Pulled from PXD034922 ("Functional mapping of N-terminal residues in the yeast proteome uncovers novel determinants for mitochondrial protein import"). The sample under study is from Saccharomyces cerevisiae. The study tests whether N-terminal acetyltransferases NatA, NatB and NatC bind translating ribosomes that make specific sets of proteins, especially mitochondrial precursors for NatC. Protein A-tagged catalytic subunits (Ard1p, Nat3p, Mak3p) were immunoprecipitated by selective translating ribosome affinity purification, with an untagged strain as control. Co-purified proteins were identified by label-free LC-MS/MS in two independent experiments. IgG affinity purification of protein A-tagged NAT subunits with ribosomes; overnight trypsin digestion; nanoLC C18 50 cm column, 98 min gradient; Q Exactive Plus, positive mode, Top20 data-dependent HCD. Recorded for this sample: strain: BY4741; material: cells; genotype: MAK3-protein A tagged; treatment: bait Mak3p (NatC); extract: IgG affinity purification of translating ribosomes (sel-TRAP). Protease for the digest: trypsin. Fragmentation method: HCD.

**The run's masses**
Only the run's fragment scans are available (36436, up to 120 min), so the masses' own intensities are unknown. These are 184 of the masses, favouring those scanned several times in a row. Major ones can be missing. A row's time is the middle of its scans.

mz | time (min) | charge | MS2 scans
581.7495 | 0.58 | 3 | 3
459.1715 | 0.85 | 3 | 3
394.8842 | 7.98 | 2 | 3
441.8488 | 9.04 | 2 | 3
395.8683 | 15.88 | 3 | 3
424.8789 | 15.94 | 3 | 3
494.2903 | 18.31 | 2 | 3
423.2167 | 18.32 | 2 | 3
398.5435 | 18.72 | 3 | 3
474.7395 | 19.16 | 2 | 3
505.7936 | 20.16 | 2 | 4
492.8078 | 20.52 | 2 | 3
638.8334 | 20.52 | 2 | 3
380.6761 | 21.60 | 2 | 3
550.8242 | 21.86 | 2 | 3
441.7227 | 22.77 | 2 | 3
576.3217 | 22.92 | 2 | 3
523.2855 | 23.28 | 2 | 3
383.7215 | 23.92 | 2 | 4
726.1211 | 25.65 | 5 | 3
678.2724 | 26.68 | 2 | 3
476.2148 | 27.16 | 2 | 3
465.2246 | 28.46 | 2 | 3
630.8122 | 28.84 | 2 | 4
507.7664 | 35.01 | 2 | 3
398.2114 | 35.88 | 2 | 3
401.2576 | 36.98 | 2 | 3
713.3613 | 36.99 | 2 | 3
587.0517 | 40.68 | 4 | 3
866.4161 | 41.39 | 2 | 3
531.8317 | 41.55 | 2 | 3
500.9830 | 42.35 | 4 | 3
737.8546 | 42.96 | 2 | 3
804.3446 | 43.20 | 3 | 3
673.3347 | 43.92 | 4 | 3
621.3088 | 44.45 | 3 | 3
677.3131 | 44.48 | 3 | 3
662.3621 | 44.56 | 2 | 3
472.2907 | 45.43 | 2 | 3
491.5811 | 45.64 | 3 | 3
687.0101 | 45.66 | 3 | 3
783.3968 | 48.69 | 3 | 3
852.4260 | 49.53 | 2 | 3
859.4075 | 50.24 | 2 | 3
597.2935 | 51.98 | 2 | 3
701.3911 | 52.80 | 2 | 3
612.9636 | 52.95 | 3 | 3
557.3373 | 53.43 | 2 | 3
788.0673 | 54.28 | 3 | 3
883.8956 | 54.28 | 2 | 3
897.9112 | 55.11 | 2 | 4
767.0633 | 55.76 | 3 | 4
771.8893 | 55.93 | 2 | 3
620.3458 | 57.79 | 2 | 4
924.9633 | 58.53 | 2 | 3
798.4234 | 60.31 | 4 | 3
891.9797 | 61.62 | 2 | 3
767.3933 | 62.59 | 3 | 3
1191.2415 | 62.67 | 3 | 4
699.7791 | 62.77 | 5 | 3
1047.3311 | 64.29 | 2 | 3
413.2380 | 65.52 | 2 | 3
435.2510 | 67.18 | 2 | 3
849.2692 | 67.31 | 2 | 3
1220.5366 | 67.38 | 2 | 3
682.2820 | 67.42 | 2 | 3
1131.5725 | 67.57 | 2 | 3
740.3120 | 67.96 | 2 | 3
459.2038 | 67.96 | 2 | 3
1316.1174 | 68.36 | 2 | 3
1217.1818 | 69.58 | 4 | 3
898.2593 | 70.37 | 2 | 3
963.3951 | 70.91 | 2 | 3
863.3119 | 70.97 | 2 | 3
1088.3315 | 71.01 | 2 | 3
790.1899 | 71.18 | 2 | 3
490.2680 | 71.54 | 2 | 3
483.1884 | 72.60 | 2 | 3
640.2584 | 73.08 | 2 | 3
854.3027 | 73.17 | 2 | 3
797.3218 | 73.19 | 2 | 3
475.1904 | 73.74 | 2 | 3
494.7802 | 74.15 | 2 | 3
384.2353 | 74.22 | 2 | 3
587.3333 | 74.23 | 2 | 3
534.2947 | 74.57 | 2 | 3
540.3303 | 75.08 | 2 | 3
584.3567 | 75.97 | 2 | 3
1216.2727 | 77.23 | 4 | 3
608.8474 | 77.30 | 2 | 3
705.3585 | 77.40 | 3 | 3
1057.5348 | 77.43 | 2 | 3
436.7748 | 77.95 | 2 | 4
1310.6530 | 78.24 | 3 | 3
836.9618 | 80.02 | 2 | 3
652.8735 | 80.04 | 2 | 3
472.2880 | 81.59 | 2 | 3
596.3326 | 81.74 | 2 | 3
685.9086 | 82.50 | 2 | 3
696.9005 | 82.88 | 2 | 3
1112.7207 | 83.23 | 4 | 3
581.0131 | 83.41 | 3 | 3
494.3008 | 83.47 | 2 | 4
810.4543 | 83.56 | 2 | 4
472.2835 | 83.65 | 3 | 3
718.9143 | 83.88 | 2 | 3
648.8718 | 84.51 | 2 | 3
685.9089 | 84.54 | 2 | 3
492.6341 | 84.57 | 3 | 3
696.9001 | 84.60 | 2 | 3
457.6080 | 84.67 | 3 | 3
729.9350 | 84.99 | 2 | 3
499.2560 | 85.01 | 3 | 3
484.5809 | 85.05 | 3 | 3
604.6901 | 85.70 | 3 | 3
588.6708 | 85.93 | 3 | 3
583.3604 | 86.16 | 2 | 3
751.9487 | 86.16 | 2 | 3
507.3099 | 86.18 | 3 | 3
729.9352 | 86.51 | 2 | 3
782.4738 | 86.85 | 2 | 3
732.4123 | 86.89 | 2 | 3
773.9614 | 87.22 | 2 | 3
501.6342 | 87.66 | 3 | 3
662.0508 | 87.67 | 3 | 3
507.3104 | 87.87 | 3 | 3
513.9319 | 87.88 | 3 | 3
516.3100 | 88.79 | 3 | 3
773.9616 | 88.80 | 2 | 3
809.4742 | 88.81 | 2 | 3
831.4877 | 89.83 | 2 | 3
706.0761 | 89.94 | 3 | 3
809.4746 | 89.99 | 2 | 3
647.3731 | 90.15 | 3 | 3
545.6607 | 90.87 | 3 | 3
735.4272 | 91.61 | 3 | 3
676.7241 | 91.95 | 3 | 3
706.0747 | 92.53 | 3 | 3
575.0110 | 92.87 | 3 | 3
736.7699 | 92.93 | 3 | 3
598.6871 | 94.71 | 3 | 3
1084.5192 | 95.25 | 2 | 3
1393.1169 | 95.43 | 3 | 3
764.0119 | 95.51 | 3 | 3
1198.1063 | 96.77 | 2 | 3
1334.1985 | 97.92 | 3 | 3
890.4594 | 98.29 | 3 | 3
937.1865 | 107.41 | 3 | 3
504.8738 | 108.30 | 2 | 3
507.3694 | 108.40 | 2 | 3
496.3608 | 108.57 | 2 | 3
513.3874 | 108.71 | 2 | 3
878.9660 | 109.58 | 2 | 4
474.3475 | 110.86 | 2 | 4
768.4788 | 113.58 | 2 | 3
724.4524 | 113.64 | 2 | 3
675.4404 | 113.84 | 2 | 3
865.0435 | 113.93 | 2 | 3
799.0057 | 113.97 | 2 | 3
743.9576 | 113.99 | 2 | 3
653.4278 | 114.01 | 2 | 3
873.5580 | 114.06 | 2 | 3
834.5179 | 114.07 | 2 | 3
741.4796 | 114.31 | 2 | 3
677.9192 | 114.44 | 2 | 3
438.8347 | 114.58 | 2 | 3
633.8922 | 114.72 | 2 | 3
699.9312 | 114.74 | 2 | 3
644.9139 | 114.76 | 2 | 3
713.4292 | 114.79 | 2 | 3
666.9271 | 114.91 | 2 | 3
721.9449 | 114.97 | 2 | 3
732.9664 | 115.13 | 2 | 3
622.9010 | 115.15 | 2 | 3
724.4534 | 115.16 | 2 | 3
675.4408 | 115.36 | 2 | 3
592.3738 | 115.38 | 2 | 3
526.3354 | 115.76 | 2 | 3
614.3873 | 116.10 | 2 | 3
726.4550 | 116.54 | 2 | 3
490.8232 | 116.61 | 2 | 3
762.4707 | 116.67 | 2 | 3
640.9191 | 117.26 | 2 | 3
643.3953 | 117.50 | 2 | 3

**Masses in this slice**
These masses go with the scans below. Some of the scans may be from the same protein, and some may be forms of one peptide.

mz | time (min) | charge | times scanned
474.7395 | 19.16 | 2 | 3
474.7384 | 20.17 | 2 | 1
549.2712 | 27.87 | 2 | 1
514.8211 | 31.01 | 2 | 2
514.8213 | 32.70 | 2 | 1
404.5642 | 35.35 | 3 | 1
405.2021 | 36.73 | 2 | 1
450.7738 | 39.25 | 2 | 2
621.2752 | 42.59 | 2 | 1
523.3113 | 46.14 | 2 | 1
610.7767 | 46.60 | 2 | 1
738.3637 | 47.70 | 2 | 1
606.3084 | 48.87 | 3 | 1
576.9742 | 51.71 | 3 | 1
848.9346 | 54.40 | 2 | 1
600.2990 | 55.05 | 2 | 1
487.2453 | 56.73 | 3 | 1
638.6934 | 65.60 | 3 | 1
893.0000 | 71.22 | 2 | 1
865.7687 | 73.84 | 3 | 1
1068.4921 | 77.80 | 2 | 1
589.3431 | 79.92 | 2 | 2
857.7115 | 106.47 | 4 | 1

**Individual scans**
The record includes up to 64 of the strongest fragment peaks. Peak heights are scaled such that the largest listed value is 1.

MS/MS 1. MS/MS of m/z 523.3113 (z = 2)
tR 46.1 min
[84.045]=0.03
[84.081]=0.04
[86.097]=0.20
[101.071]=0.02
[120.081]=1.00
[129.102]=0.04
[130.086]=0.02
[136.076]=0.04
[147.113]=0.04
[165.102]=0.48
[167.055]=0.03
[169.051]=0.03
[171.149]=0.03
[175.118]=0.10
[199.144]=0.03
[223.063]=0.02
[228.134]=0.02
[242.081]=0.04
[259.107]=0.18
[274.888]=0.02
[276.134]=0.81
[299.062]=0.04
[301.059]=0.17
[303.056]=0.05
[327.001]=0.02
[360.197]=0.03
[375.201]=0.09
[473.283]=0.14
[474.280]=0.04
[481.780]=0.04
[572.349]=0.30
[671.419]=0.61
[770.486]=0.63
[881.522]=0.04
Peak annotations: 175.12 (y1+ +R); 360.20 (y3+ +NA); 473.28 (y4+ +L); 572.35 (y5+ +V); 671.42 (y6+ +V); 770.49 (y7+ +V); 276.13 (b2+ +FQ); 375.20 (b3+ +V); 881.52 (y8-NH3+); 259.11 (b2-NH3+); 171.15 (internal VV-CO); 199.14 (internal VV); 228.13 (internal QV); 84.05 (immonium Q-NH3); 86.10 (immonium L/I); 101.07 (immonium Q); 120.08 (immonium F)
First choice: FQVVVLNAR
Confidence: secure
Alternative assignments: nothing close
Protein: Medium-chain fatty acid ethyl ester synthase/esterase 1 (EEB1, Q02891)

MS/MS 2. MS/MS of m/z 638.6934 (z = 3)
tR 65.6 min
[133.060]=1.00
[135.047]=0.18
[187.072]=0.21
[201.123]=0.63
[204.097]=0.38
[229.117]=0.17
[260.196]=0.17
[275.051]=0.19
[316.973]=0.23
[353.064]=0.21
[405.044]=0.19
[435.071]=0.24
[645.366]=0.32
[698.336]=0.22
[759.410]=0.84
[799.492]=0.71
Peak annotations: 260.20 (y2+ +LK); 799.49 (y7+); 645.37 (b5+); 759.41 (b6+ +N)
First choice: VRFELNLQDPIITDLK
Confidence: probable
Alternative assignments: nothing close
Protein: NET1-associated nuclear protein 1 (NAN1, Q02931)

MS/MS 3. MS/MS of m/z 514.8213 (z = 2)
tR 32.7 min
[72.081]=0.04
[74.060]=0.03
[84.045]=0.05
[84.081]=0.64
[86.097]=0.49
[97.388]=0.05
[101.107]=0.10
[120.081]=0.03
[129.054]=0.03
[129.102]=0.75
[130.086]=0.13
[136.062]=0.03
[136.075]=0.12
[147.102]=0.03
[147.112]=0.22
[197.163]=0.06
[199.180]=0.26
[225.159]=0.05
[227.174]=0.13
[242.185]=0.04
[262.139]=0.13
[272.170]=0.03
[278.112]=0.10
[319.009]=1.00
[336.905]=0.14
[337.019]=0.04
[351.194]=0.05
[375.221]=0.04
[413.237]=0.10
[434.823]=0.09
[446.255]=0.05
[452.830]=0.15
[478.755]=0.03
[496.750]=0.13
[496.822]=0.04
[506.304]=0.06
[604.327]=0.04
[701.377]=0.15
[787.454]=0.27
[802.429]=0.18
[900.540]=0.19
Peak annotations: 147.11 (y1+ +K); 262.14 (y2+ +D); 375.22 (y3+ +I); 446.26 (y4+ +A); 787.45 (y7+ +VEI); 900.54 (y8+ +L); 242.19 (b2+ +KL); 129.10 (y1-H2O+); 130.09 (y1-NH3+); 225.16 (b2-NH3+); 101.11 (a1+); 506.30 (precursor-NH3++); 413.24 (internal VEIA); 72.08 (immonium V); 84.05 (immonium E-H2O); 84.08 (immonium K-NH3); 86.10 (immonium L/I)
First choice: KLVEIAIDK
Confidence: secure
Alternative assignments: nothing close
Protein: N-alpha-acetyltransferase 30 (MAK3, Q03503)

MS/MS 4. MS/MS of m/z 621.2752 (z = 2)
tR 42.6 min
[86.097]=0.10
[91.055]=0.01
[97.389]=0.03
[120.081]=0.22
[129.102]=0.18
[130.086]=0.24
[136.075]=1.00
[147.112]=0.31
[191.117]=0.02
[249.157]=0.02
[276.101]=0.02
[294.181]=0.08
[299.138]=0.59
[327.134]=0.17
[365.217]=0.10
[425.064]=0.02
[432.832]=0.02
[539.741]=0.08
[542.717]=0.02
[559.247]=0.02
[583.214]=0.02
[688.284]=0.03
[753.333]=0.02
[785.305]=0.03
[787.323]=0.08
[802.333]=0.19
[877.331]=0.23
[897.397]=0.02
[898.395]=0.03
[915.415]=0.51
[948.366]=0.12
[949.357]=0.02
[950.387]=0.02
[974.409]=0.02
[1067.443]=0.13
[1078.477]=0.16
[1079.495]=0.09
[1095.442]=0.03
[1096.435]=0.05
Peak annotations: 147.11 (y1+ +K); 294.18 (y2+ +F); 365.22 (y3+ +A); 559.25 (y5+ +GD[+21.9819]); 688.28 (y6+ +E); 802.33 (y7+ +N); 915.42 (y8+ +L); 1078.48 (y9+ +Y); 539.74 (y9++); 327.13 (b2+ +YY); 877.33 (b7+); 948.37 (b8+ +A); 1095.44 (b9+ +F); 129.10 (y1-H2O+); 130.09 (y1-NH3+); 785.31 (y7-NH3+); 897.40 (y8-H2O+); 898.40 (y8-NH3+); 299.14 (a2+); 1067.44 (a9+); 86.10 (immonium L/I); 120.08 (immonium F); 136.08 (immonium Y)
First choice: YYLNEGDAFK with a sodium ion in place of a proton (+21.982 Da) (unlocalised)
Confidence: probable
Alternative assignments: nothing close
Protein: N-alpha-acetyltransferase 30 (MAK3, Q03503)

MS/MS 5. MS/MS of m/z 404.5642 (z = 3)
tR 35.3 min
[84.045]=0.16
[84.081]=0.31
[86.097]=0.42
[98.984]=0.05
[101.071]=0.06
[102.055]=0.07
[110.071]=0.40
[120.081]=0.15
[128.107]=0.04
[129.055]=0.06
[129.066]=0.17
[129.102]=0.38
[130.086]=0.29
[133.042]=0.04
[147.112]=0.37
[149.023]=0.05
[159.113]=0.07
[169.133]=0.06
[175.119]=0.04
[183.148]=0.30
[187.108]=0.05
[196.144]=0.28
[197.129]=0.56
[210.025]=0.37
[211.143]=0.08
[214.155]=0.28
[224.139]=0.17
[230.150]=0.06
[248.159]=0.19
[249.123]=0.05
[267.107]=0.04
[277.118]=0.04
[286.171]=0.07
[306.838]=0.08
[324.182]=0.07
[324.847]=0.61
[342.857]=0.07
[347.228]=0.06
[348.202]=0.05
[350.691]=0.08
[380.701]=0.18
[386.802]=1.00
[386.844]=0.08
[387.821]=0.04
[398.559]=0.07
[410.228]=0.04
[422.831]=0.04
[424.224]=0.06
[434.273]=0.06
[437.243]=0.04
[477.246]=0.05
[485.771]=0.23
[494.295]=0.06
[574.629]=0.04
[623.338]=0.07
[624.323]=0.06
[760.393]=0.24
Peak annotations: 147.11 (y1+ +K); 248.16 (y2+ +T); 347.23 (y3+ +V); 494.30 (y4+ +F); 623.34 (y5+ +E); 760.39 (y6+ +H); 380.70 (y6++); 437.24 (y7++ +L); 485.77 (y8++ +P); 324.18 (y8+++); 129.10 (y1-H2O+); 130.09 (y1-NH3+); 230.15 (y2-H2O+); 224.14 (b2-H2O+); 434.27 (b4-H2O+); 286.17 (b5-H2O++); 350.69 (b6-H2O++); 424.22 (b7-H2O++); 101.07 (a1+); 214.16 (a2+); 398.56 (precursor-H2O+++); 348.20 (internal PLH); 477.25 (internal PLHE); 84.05 (immonium E-H2O); 84.08 (immonium K-NH3); 86.10 (immonium L/I); 102.06 (immonium E); 110.07 (immonium H); 120.08 (immonium F)
First choice: QIPLHEFVTK
Confidence: secure
Alternative assignments: nothing close
Protein: Medium-chain fatty acid ethyl ester synthase/esterase 1 (EEB1, Q02891)

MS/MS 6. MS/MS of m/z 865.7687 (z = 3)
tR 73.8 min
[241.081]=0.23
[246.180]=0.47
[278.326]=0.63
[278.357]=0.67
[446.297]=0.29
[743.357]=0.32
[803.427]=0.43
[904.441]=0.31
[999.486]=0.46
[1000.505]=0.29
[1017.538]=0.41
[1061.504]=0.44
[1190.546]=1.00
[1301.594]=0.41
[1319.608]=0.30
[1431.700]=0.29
Peak annotations: 246.18 (y2+ +VK); 446.30 (y4+ +SI); 803.43 (y7+ +NNE); 1061.50 (y9+ +EE); 1190.55 (y10+ +E); 1431.70 (y12+ +LQ); 904.44 (b9+); 1017.54 (b10+ +I); 1301.59 (y11-NH3+); 1000.51 (b10-NH3+)
First choice: FANNSLLSGIFLQEEENNESIVK
Confidence: probable
Alternative assignments: nothing close
Protein: NET1-associated nuclear protein 1 (NAN1, Q02931)

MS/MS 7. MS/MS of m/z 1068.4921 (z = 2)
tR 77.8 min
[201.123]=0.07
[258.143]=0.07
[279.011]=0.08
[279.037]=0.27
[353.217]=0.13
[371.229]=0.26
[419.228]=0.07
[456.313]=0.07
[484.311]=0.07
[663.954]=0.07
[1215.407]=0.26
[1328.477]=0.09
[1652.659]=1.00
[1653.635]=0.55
Peak annotations: 258.14 (y2+ +Q[-17.0265]K); 371.23 (y3+ +I); 484.31 (y4+ +L); 1652.66 (b14+); 353.22 (y3-H2O+); 201.12 (internal TV)
First choice: DYTVELM[+15.9949]TDSFGNYLIQ[-17.0265]K
Confidence: outside chance
Alternative assignments: nothing close
Protein: Pumilio homology domain family member 4 (PUF4, P25339), if the peptide is right

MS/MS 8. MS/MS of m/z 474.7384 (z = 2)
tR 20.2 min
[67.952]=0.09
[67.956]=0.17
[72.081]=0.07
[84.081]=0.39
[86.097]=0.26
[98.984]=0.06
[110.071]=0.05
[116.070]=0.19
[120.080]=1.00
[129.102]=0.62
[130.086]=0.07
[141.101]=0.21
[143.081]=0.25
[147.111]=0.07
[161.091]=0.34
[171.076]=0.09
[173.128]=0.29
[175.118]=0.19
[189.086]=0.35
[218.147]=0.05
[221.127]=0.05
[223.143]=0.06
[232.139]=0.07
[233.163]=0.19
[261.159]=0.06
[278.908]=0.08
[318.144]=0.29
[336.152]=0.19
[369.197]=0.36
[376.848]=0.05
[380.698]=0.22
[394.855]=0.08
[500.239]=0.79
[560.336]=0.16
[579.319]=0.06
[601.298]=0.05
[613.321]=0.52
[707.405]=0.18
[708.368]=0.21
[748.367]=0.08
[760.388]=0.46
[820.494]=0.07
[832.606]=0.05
Peak annotations: 175.12 (y1+ +R); 232.14 (y2+ +G); 369.20 (y3+ +H); 500.24 (y4+ +M); 613.32 (y5+ +L); 760.39 (y6+ +F); 380.70 (y6++); 189.09 (b2+ +ST); 336.15 (b3+ +F); 171.08 (b2-H2O+); 318.14 (b3-H2O+); 161.09 (a2+); 233.16 (internal FL-CO); 261.16 (internal FL); 86.10 (immonium L/I); 110.07 (immonium H); 120.08 (immonium F)
First choice: STFLMHGR
Confidence: secure
Alternative assignments: nothing close
Protein: N-alpha-acetyltransferase 30 (MAK3, Q03503)

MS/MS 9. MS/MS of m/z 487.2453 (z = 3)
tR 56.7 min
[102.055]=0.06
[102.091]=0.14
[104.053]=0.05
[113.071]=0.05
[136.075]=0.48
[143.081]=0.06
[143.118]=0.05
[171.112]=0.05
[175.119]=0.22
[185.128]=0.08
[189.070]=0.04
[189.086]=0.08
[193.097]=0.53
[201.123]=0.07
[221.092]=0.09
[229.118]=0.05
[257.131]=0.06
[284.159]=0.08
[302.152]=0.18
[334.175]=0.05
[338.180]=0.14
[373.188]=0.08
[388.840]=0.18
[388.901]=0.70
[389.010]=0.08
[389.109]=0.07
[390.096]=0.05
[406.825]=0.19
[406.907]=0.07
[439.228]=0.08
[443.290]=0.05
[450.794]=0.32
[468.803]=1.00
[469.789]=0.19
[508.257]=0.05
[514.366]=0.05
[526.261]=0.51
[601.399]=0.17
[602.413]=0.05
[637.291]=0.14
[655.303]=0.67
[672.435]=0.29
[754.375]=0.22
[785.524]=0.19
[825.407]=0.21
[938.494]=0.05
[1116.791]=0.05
Peak annotations: 175.12 (y1+ +R); 338.18 (y2+ +Y); 439.23 (y3+ +T); 526.26 (y4+ +S); 655.30 (y5+ +E); 754.38 (y6+ +V); 825.41 (y7+ +A); 938.49 (y8+ +L); 221.09 (b2+ +GY); 334.18 (b3+ +I); 508.26 (y4-H2O+); 637.29 (y5-H2O+); 373.19 (b4-H2O+); 193.10 (a2+); 143.12 (internal IG-CO); 171.11 (internal IG); 185.13 (internal LA); 189.07 (internal GM); 189.09 (internal ST); 201.12 (internal VE-CO); 229.12 (internal VE); 302.15 (internal IGM); 102.06 (immonium E); 104.05 (immonium M); 136.08 (immonium Y)
First choice: GYIGMLAVESTYR
Confidence: secure
Alternative assignments: nothing close
Protein: N-alpha-acetyltransferase 30 (MAK3, Q03503)

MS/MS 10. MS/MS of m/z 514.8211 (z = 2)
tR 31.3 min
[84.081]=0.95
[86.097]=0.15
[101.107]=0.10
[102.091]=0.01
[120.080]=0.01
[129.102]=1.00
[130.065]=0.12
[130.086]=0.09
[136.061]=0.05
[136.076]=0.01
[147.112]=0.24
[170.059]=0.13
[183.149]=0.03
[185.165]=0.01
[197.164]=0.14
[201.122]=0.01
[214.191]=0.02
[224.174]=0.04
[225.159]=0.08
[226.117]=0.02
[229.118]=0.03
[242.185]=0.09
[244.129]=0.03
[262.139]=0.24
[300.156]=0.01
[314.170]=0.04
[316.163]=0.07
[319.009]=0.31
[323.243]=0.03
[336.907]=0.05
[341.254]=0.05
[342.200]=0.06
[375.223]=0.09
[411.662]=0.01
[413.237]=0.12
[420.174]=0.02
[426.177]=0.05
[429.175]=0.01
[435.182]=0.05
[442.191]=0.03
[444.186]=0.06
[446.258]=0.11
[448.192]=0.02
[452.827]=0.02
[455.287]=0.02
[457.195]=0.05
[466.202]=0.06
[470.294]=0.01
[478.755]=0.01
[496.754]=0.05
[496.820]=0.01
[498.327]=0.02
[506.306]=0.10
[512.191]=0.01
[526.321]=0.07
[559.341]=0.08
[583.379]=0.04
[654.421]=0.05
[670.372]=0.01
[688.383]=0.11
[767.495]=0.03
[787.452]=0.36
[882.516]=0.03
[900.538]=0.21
Same precursor as scan 3. Shared peaks include scan 3's b2+, y1+, y2+, y3+, y4+, y7+ and y8+.
Peak annotations: 147.11 (y1+ +K); 262.14 (y2+ +D); 375.22 (y3+ +I); 446.26 (y4+ +A); 559.34 (y5+ +I); 688.38 (y6+ +E); 787.45 (y7+ +V); 900.54 (y8+ +L); 242.19 (b2+ +KL); 341.25 (b3+ +V); 470.29 (b4+ +E); 583.38 (b5+ +I); 654.42 (b6+ +A); 767.50 (b7+ +I); 882.52 (b8+ +D); 129.10 (y1-H2O+); 130.09 (y1-NH3+); 244.13 (y2-H2O+); 670.37 (y6-H2O+); 224.17 (b2-H2O+); 225.16 (b2-NH3+); 323.24 (b3-H2O+); 101.11 (a1+); 214.19 (a2+); 506.31 (precursor-NH3++); 300.16 (internal AID); 314.17 (internal EIA); 342.20 (internal LVE); 413.24 (internal VEIA); 455.29 (internal LVEI); 84.08 (immonium K-NH3); 86.10 (immonium L/I)
First choice: KLVEIAIDK
Confidence: secure
Alternative assignments: nothing close
Protein: N-alpha-acetyltransferase 30 (MAK3, Q03503)

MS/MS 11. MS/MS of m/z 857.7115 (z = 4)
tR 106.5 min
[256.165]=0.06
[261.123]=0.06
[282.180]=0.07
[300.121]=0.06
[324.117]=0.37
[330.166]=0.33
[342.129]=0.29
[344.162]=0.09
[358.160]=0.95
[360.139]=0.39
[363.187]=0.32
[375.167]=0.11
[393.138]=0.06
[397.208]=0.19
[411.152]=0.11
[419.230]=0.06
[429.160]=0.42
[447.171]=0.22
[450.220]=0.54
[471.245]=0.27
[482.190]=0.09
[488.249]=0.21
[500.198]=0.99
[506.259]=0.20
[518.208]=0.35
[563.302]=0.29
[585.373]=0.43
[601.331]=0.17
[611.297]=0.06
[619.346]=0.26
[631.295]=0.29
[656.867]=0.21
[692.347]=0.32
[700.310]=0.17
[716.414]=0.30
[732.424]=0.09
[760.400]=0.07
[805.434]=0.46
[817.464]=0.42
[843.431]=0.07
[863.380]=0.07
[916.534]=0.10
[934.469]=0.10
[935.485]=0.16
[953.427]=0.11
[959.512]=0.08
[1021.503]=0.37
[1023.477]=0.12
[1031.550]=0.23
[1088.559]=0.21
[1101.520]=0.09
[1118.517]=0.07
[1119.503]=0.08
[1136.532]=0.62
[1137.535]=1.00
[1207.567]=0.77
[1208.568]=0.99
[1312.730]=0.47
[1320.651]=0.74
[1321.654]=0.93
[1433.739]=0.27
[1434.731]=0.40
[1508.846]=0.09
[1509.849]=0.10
Peak annotations: 585.37 (y5+); 716.41 (y6+ +M); 817.46 (y7+ +T); 916.53 (y8+ +V); 1031.55 (y9+ +D); 1312.73 (y12+ +PAI); 656.87 (y12++); 1508.85 (y14+ +PV); 358.16 (b3+ +[+42.0106]-SDL); 471.25 (b4+ +L); 330.17 (a3+); 282.18 (internal PLA); 397.21 (internal PAID); 1509.85 (y14+ isotope)
First choice: [+42.0106]-SDLLPLATYSLNVEPYTPVPAIDVTMPITVR
Confidence: probable
Alternative assignments: nothing close
Protein: Peptidyl-prolyl cis-trans isomerase (FPR3, P38911)

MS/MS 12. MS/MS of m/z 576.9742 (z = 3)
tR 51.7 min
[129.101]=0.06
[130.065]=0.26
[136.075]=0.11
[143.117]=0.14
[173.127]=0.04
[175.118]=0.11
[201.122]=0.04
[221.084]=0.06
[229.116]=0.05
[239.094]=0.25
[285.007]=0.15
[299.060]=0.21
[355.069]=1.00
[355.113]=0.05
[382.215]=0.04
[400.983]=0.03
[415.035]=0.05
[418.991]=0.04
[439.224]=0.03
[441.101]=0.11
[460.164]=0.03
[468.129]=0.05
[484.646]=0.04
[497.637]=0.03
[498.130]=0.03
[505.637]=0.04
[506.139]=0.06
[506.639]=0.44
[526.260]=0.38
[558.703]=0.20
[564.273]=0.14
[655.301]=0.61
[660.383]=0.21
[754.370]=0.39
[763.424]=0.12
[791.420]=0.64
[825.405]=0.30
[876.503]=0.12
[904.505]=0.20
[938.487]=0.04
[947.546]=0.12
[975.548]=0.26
Compared with scan 9, the neutral mass is about 269.19 Da heavier. The peaks in common include scan 9's y1+, y3+, y4+, y5+, y6+, y7+ and y8+.
Peak annotations: 175.12 (y1+ +R); 439.22 (y3+ +TY); 526.26 (y4+ +S); 655.30 (y5+ +E); 754.37 (y6+ +V); 825.41 (y7+ +A); 938.49 (y8+ +L); 660.38 (b6+); 791.42 (b7+ +M); 904.51 (b8+ +L); 975.55 (b9+ +A); 763.42 (a7+); 876.50 (a8+); 947.55 (a9+); 201.12 (internal VE-CO); 229.12 (internal VE); 136.08 (immonium Y)
First choice: LRGYIGMLAVESTYR
Confidence: secure
Alternative assignments: nothing close
Protein: N-alpha-acetyltransferase 30 (MAK3, Q03503)

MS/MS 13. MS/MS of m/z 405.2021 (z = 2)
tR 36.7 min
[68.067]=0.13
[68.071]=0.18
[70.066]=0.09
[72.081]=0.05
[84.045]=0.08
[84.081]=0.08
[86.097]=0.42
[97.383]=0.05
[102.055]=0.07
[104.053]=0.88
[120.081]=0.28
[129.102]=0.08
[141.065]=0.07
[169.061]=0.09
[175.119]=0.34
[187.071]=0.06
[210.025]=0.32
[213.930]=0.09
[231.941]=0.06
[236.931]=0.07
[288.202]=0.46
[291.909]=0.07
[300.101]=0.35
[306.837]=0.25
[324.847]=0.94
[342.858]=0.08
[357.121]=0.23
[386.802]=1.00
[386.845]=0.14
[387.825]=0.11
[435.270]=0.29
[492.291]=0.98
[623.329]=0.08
Peak annotations: 175.12 (y1+ +R); 288.20 (y2+ +I); 435.27 (y3+ +F); 492.29 (y4+ +G); 623.33 (y5+ +M); 187.07 (b2+ +EG); 169.06 (b2-H2O+); 300.10 (b3-H2O+); 357.12 (b4-H2O+); 102.06 (a1+); 84.05 (immonium E-H2O); 86.10 (immonium L/I); 104.05 (immonium M); 120.08 (immonium F)
First choice: EGMGFIR
Confidence: secure
Alternative assignments: nothing close
Protein: N-alpha-acetyltransferase 30 (MAK3, Q03503)

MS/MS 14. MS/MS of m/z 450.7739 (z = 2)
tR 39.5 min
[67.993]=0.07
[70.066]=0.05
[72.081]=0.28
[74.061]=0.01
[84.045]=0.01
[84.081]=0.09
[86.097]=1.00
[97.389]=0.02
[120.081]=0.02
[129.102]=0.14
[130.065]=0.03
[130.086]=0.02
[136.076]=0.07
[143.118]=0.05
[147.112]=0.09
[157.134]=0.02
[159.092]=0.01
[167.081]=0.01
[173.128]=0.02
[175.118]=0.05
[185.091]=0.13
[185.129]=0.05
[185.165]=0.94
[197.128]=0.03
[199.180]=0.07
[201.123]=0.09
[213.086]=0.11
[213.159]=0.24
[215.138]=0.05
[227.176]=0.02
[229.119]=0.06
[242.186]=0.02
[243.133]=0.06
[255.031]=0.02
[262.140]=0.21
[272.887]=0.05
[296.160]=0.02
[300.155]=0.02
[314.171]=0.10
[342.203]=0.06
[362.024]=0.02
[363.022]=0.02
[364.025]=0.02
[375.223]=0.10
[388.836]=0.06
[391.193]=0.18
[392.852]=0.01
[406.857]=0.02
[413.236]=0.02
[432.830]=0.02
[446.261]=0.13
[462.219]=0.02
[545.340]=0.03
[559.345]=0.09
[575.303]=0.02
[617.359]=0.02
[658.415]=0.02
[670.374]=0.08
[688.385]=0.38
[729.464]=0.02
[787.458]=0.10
Against scan 10, this peptide measures about 128.09 Da lighter. The peaks in common include scan 10's y1+, y2+, y3+, y4+, y5+, y6+ and y7+. Moved by the same mass: scan 10's b3+ to 213.16 (b2+ here), b4+ to 342.20 (b3+ here).
Peak annotations: 147.11 (y1+ +K); 262.14 (y2+ +D); 375.22 (y3+ +I); 446.26 (y4+ +A); 559.35 (y5+ +I); 688.39 (y6+ +E); 787.46 (y7+ +V); 213.16 (b2+ +LV); 342.20 (b3+ +E); 129.10 (y1-H2O+); 130.09 (y1-NH3+); 670.37 (y6-H2O+); 185.17 (a2+); 157.13 (internal IA-CO); 185.13 (internal IA); 201.12 (internal VE-CO); 215.14 (internal EI-CO); 229.12 (internal VE); 243.13 (internal EI); 296.16 (internal EIA-H2O); 300.16 (internal AID); 314.17 (internal EIA); 413.24 (internal VEIA); 72.08 (immonium V); 84.05 (immonium E-H2O); 84.08 (immonium K-NH3); 86.10 (immonium L/I)
First choice: LVEIAIDK
Confidence: secure
Alternative assignments: nothing close
Protein: N-alpha-acetyltransferase 30 (MAK3, Q03503)

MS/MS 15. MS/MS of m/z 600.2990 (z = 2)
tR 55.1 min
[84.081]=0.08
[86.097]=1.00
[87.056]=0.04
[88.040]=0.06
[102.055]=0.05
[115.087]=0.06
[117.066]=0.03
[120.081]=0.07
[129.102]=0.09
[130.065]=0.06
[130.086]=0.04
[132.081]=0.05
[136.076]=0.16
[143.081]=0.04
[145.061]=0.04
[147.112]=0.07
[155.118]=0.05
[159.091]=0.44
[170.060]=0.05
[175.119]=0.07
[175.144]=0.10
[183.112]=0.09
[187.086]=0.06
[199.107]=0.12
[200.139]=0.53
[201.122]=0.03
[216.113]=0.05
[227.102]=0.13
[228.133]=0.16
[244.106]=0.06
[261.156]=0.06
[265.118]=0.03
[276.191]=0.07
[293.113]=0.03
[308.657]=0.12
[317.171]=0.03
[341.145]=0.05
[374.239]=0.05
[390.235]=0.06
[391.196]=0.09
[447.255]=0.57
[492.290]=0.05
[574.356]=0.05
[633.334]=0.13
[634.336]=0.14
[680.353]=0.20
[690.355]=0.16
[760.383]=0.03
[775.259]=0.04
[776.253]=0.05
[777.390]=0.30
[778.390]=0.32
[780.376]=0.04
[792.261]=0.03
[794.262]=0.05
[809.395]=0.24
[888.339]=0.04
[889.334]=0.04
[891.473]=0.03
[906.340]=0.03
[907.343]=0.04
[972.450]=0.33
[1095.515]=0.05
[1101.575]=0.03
Peak annotations: 175.12 (y1+ +R); 492.29 (y4+ +GFI); 680.35 (y6+ +GM); 809.40 (y7+ +E); 972.45 (y8+ +Y); 228.13 (b2+ +NL); 391.20 (b3+ +Y); 87.06 (a1+); 200.14 (a2+); 86.10 (immonium L/I); 102.06 (immonium E); 120.08 (immonium F); 136.08 (immonium Y)
First choice: NLYEGMGFIR
Confidence: secure
Alternative assignments: nothing close
Protein: N-alpha-acetyltransferase 30 (MAK3, Q03503)

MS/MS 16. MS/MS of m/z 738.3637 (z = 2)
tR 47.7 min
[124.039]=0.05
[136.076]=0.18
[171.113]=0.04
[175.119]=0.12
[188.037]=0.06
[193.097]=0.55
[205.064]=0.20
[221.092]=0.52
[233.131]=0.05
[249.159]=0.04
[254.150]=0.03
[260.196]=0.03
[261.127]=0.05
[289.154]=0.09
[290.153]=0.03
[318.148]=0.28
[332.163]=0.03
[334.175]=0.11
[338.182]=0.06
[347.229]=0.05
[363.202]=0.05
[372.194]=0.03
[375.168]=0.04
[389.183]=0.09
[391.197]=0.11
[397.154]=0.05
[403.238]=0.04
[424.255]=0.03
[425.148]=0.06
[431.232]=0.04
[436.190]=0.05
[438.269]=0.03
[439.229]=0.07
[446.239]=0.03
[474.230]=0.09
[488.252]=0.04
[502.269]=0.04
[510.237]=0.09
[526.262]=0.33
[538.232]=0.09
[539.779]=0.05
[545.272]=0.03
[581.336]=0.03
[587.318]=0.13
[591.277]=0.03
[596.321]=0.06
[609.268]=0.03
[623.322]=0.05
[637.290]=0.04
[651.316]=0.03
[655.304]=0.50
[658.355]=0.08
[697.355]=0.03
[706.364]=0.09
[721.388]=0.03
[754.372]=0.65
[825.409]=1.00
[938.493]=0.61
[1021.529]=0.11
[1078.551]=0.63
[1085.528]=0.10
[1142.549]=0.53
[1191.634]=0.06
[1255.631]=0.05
Relative to scan 9, this peptide measures about 16.00 Da heavier. Shared peaks include that scan's y1+, y2+, y3+, y4+, y5+, y6+, y7+ and y8+.
Peak annotations: 175.12 (y1+ +R); 338.18 (y2+ +Y); 439.23 (y3+ +T); 526.26 (y4+ +S); 655.30 (y5+ +E); 754.37 (y6+ +V); 825.41 (y7+ +A); 938.49 (y8+ +L); 1085.53 (y9+ +M[+15.9949]); 1142.55 (y10+ +G); 1255.63 (y11+ +I); 221.09 (b2+ +GY); 334.18 (b3+ +I); 391.20 (b4+ +G); 538.23 (b5+ +M[+15.9949]); 651.32 (b6+ +L); 637.29 (y5-H2O+); 1021.53 (y9-CH4SO+); 1078.55 (y10-CH4SO+); 1191.63 (y11-CH4SO+); 587.32 (b6-CH4SO+); 658.36 (b7-CH4SO+); 193.10 (a2+); 363.20 (a4+); 510.24 (a5+); 623.32 (a6+); 706.36 (precursor-CH4SO++); 171.11 (internal IG); 205.06 (internal GM[+15.9949]); 233.13 (internal M[+15.9949]L-CO); 261.13 (internal M[+15.9949]L); 318.15 (internal IGM[+15.9949]); 332.16 (internal M[+15.9949]LA); 389.18 (internal GM[+15.9949]LA); 431.23 (internal IGM[+15.9949]L); 136.08 (immonium Y)
First choice: GYIGM[+15.9949]LAVESTYR
Confidence: secure
Alternative assignments: nothing close
Protein: N-alpha-acetyltransferase 30 (MAK3, Q03503)

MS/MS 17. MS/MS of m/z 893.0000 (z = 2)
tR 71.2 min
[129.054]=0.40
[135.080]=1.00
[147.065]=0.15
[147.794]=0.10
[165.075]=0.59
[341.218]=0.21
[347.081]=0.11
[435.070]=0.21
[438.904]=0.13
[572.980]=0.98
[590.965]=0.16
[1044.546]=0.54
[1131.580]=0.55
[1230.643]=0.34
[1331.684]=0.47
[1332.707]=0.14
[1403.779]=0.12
Peak annotations: 1044.55 (y9+); 1131.58 (y10+ +S); 1230.64 (y11+ +V); 1331.68 (y12+ +T); 341.22 (b3+ +ILN)
First choice: ILNITVSPASLFEQPR
Confidence: probable
Alternative assignments: nothing close
Protein: Triacylglycerol lipase 4 (TGL4, P36165)

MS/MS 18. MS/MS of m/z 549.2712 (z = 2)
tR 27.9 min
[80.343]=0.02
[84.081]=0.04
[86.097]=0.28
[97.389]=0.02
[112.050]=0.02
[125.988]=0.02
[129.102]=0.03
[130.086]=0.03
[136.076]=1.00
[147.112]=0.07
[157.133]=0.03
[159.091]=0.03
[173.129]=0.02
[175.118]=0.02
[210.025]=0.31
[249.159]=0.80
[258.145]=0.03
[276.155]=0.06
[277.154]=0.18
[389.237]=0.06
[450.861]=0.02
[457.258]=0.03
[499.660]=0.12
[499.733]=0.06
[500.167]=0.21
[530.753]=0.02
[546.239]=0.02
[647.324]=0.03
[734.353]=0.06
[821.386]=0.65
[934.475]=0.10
Peak annotations: 147.11 (y1+ +K); 276.16 (y2+ +E); 389.24 (y3+ +L); 647.32 (y5+ +EE); 734.35 (y6+ +S); 821.39 (y7+ +S); 934.48 (y8+ +L); 277.15 (b2+ +YL); 129.10 (y1-H2O+); 130.09 (y1-NH3+); 258.15 (y2-H2O+); 249.16 (a2+); 84.08 (immonium K-NH3); 86.10 (immonium L/I); 136.08 (immonium Y)
First choice: YLSSEELEK
Confidence: secure
Alternative assignments: nothing close
Protein: Medium-chain fatty acid ethyl ester synthase/esterase 1 (EEB1, Q02891)

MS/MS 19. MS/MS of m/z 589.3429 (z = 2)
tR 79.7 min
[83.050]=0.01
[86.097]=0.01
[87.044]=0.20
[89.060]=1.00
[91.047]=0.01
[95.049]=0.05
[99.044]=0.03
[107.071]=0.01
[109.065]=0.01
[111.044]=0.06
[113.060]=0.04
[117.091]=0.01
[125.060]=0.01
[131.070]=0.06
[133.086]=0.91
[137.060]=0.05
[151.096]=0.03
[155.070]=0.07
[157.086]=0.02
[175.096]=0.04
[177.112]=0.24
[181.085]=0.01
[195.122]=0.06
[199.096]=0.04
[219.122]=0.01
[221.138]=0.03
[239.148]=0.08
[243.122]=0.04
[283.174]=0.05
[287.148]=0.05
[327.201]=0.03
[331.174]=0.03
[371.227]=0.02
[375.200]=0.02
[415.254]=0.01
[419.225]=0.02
Peak annotations: none made
First choice: no peptide assigned

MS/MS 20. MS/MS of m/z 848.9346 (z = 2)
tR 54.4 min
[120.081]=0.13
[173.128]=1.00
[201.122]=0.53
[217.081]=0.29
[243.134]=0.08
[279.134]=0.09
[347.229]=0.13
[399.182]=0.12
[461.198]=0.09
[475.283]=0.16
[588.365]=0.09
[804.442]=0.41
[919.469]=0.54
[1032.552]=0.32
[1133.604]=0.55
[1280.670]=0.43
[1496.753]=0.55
Peak annotations: 347.23 (y3+ +TVK); 475.28 (y4+ +Q); 588.37 (y5+ +I); 804.44 (y7+ +SE); 919.47 (y8+ +D); 1032.55 (y9+ +L); 1133.60 (y10+ +T); 1280.67 (y11+ +F); 1496.75 (y13+ +SE); 201.12 (b2+ +TV); 399.18 (b4-H2O+); 173.13 (a2+); 217.08 (internal SE); 243.13 (internal EI); 120.08 (immonium F)
First choice: TVSEFTLDSEIQTVK
Confidence: secure
Alternative assignments: nothing close
Protein: NET1-associated nuclear protein 1 (NAN1, Q02931)

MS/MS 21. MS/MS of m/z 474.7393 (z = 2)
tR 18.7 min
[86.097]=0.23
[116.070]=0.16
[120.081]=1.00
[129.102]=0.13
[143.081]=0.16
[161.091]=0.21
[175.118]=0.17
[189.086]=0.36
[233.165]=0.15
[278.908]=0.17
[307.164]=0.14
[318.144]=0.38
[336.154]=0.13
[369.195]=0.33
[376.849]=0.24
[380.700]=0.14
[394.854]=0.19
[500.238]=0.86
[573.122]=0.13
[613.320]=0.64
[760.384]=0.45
The same precursor as scan 8, but 2 min earlier. Shared peaks include scan 8's b2+, b3+, y1+, y3+, y4+, y5+, y6+ and y6++.
Peak annotations: 175.12 (y1+ +R); 369.20 (y3+ +HG); 500.24 (y4+ +M); 613.32 (y5+ +L); 307.16 (y5++); 760.38 (y6+ +F); 380.70 (y6++); 189.09 (b2+ +ST); 336.15 (b3+ +F); 318.14 (b3-H2O+); 161.09 (a2+); 86.10 (immonium L/I); 120.08 (immonium F)
First choice: STFLMHGR
Confidence: secure
Alternative assignments: nothing close
Protein: N-alpha-acetyltransferase 30 (MAK3, Q03503)

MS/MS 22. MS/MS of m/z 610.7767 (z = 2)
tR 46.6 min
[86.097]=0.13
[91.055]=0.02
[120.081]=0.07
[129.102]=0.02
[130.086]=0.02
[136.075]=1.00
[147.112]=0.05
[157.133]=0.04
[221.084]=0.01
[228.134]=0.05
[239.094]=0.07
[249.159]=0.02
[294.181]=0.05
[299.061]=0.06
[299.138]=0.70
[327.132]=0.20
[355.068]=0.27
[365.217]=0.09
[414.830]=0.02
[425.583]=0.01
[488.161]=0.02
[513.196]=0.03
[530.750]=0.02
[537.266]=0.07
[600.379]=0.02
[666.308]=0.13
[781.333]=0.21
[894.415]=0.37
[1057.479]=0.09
Against scan 4, this peptide measures about 21.00 Da lighter. Shared peaks include that scan's b2+, y1+, y2+ and y3+. Moved by the same mass: that scan's y7+ to 781.33, y8+ to 894.42, y9+ to 1057.48.
Peak annotations: 147.11 (y1+ +K); 294.18 (y2+ +F); 365.22 (y3+ +A); 537.27 (y5+ +GD); 666.31 (y6+ +E); 781.33 (y7+ +N[+0.9840]); 894.42 (y8+ +L); 1057.48 (y9+ +Y); 327.13 (b2+ +YY); 129.10 (y1-H2O+); 130.09 (y1-NH3+); 299.14 (a2+); 86.10 (immonium L/I); 120.08 (immonium F); 136.08 (immonium Y)
First choice: YYLN[+0.9840]EGDAFK
Confidence: secure
Alternative assignments: nothing close
Protein: N-alpha-acetyltransferase 30 (MAK3, Q03503)

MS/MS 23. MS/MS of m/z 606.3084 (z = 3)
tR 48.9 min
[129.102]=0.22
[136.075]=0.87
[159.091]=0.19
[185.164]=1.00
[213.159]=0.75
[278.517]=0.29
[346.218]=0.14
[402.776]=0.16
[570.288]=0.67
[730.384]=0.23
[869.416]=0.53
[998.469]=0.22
Peak annotations: 570.29 (y4+); 869.42 (y7+ +GNQ); 213.16 (b2+ +LV); 129.10 (y1-H2O+); 185.16 (a2+); 136.08 (immonium Y)
First choice: LVVISDASYGNQPYYK
Confidence: uncertain
Alternative assignments: nothing close
Protein: Transposon Ty1-JR2 Gag-Pol polyprotein (TY1B-JR2, P47100) (or a close relative), if the peptide is right

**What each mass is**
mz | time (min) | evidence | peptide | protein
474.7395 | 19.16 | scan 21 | STFLMHGR | MAK3
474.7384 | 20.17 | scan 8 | STFLMHGR | MAK3
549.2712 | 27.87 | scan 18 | YLSSEELEK | EEB1
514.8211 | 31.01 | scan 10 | KLVEIAIDK | MAK3
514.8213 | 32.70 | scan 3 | KLVEIAIDK | MAK3
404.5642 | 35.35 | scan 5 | QIPLHEFVTK | EEB1
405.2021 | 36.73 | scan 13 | EGMGFIR | MAK3
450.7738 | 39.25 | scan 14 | LVEIAIDK | MAK3
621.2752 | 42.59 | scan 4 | YYLNEGDAFK, carrying a sodium ion in place of a proton (+21.982 Da) at an undetermined site | MAK3
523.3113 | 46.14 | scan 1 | FQVVVLNAR | EEB1
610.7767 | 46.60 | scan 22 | YYLN[+0.9840]EGDAFK | MAK3
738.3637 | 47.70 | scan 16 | GYIGM[+15.9949]LAVESTYR | MAK3
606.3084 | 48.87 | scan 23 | LVVISDASYGNQPYYK (uncertain) | TY1B-JR2 (or a close relative), if the peptide is right
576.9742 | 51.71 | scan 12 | LRGYIGMLAVESTYR | MAK3
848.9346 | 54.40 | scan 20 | TVSEFTLDSEIQTVK | NAN1
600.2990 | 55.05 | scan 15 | NLYEGMGFIR | MAK3
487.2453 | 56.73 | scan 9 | GYIGMLAVESTYR | MAK3
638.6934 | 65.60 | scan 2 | VRFELNLQDPIITDLK | NAN1
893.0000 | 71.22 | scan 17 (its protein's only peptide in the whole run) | ILNITVSPASLFEQPR | TGL4 (rests on one peptide)
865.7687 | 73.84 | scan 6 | FANNSLLSGIFLQEEENNESIVK | NAN1
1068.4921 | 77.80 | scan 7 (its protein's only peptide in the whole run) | DYTVELM[+15.9949]TDSFGNYLIQ[-17.0265]K (only a guess) | PUF4, if the peptide is right (rests on one peptide)
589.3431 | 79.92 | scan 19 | unlabelled | -
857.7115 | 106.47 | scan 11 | [+42.0106]-SDLLPLATYSLNVEPYTPVPAIDVTMPITVR | FPR3

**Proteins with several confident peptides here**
- Scans 1, 5 and 18: 3 peptides of Medium-chain fatty acid ethyl ester synthase/esterase 1 (EEB1, Q02891). These scans cover residues 41-50, 151-159 and 200-208 of its 456 residues.
- Scans 2, 6 and 20: 3 peptides of NET1-associated nuclear protein 1 (NAN1, Q02931). These scans cover residues 68-90, 484-499 and 649-663 of its 896 residues.
- Scans 3, 4, 8, 9, 10, 12, 13, 14, 15, 16, 21 and 22: 8 peptides of N-alpha-acetyltransferase 30 (MAK3, Q03503). These scans cover residues 77-91, 98-106, 128-137, 144-153 and 166-173 of its 176 residues.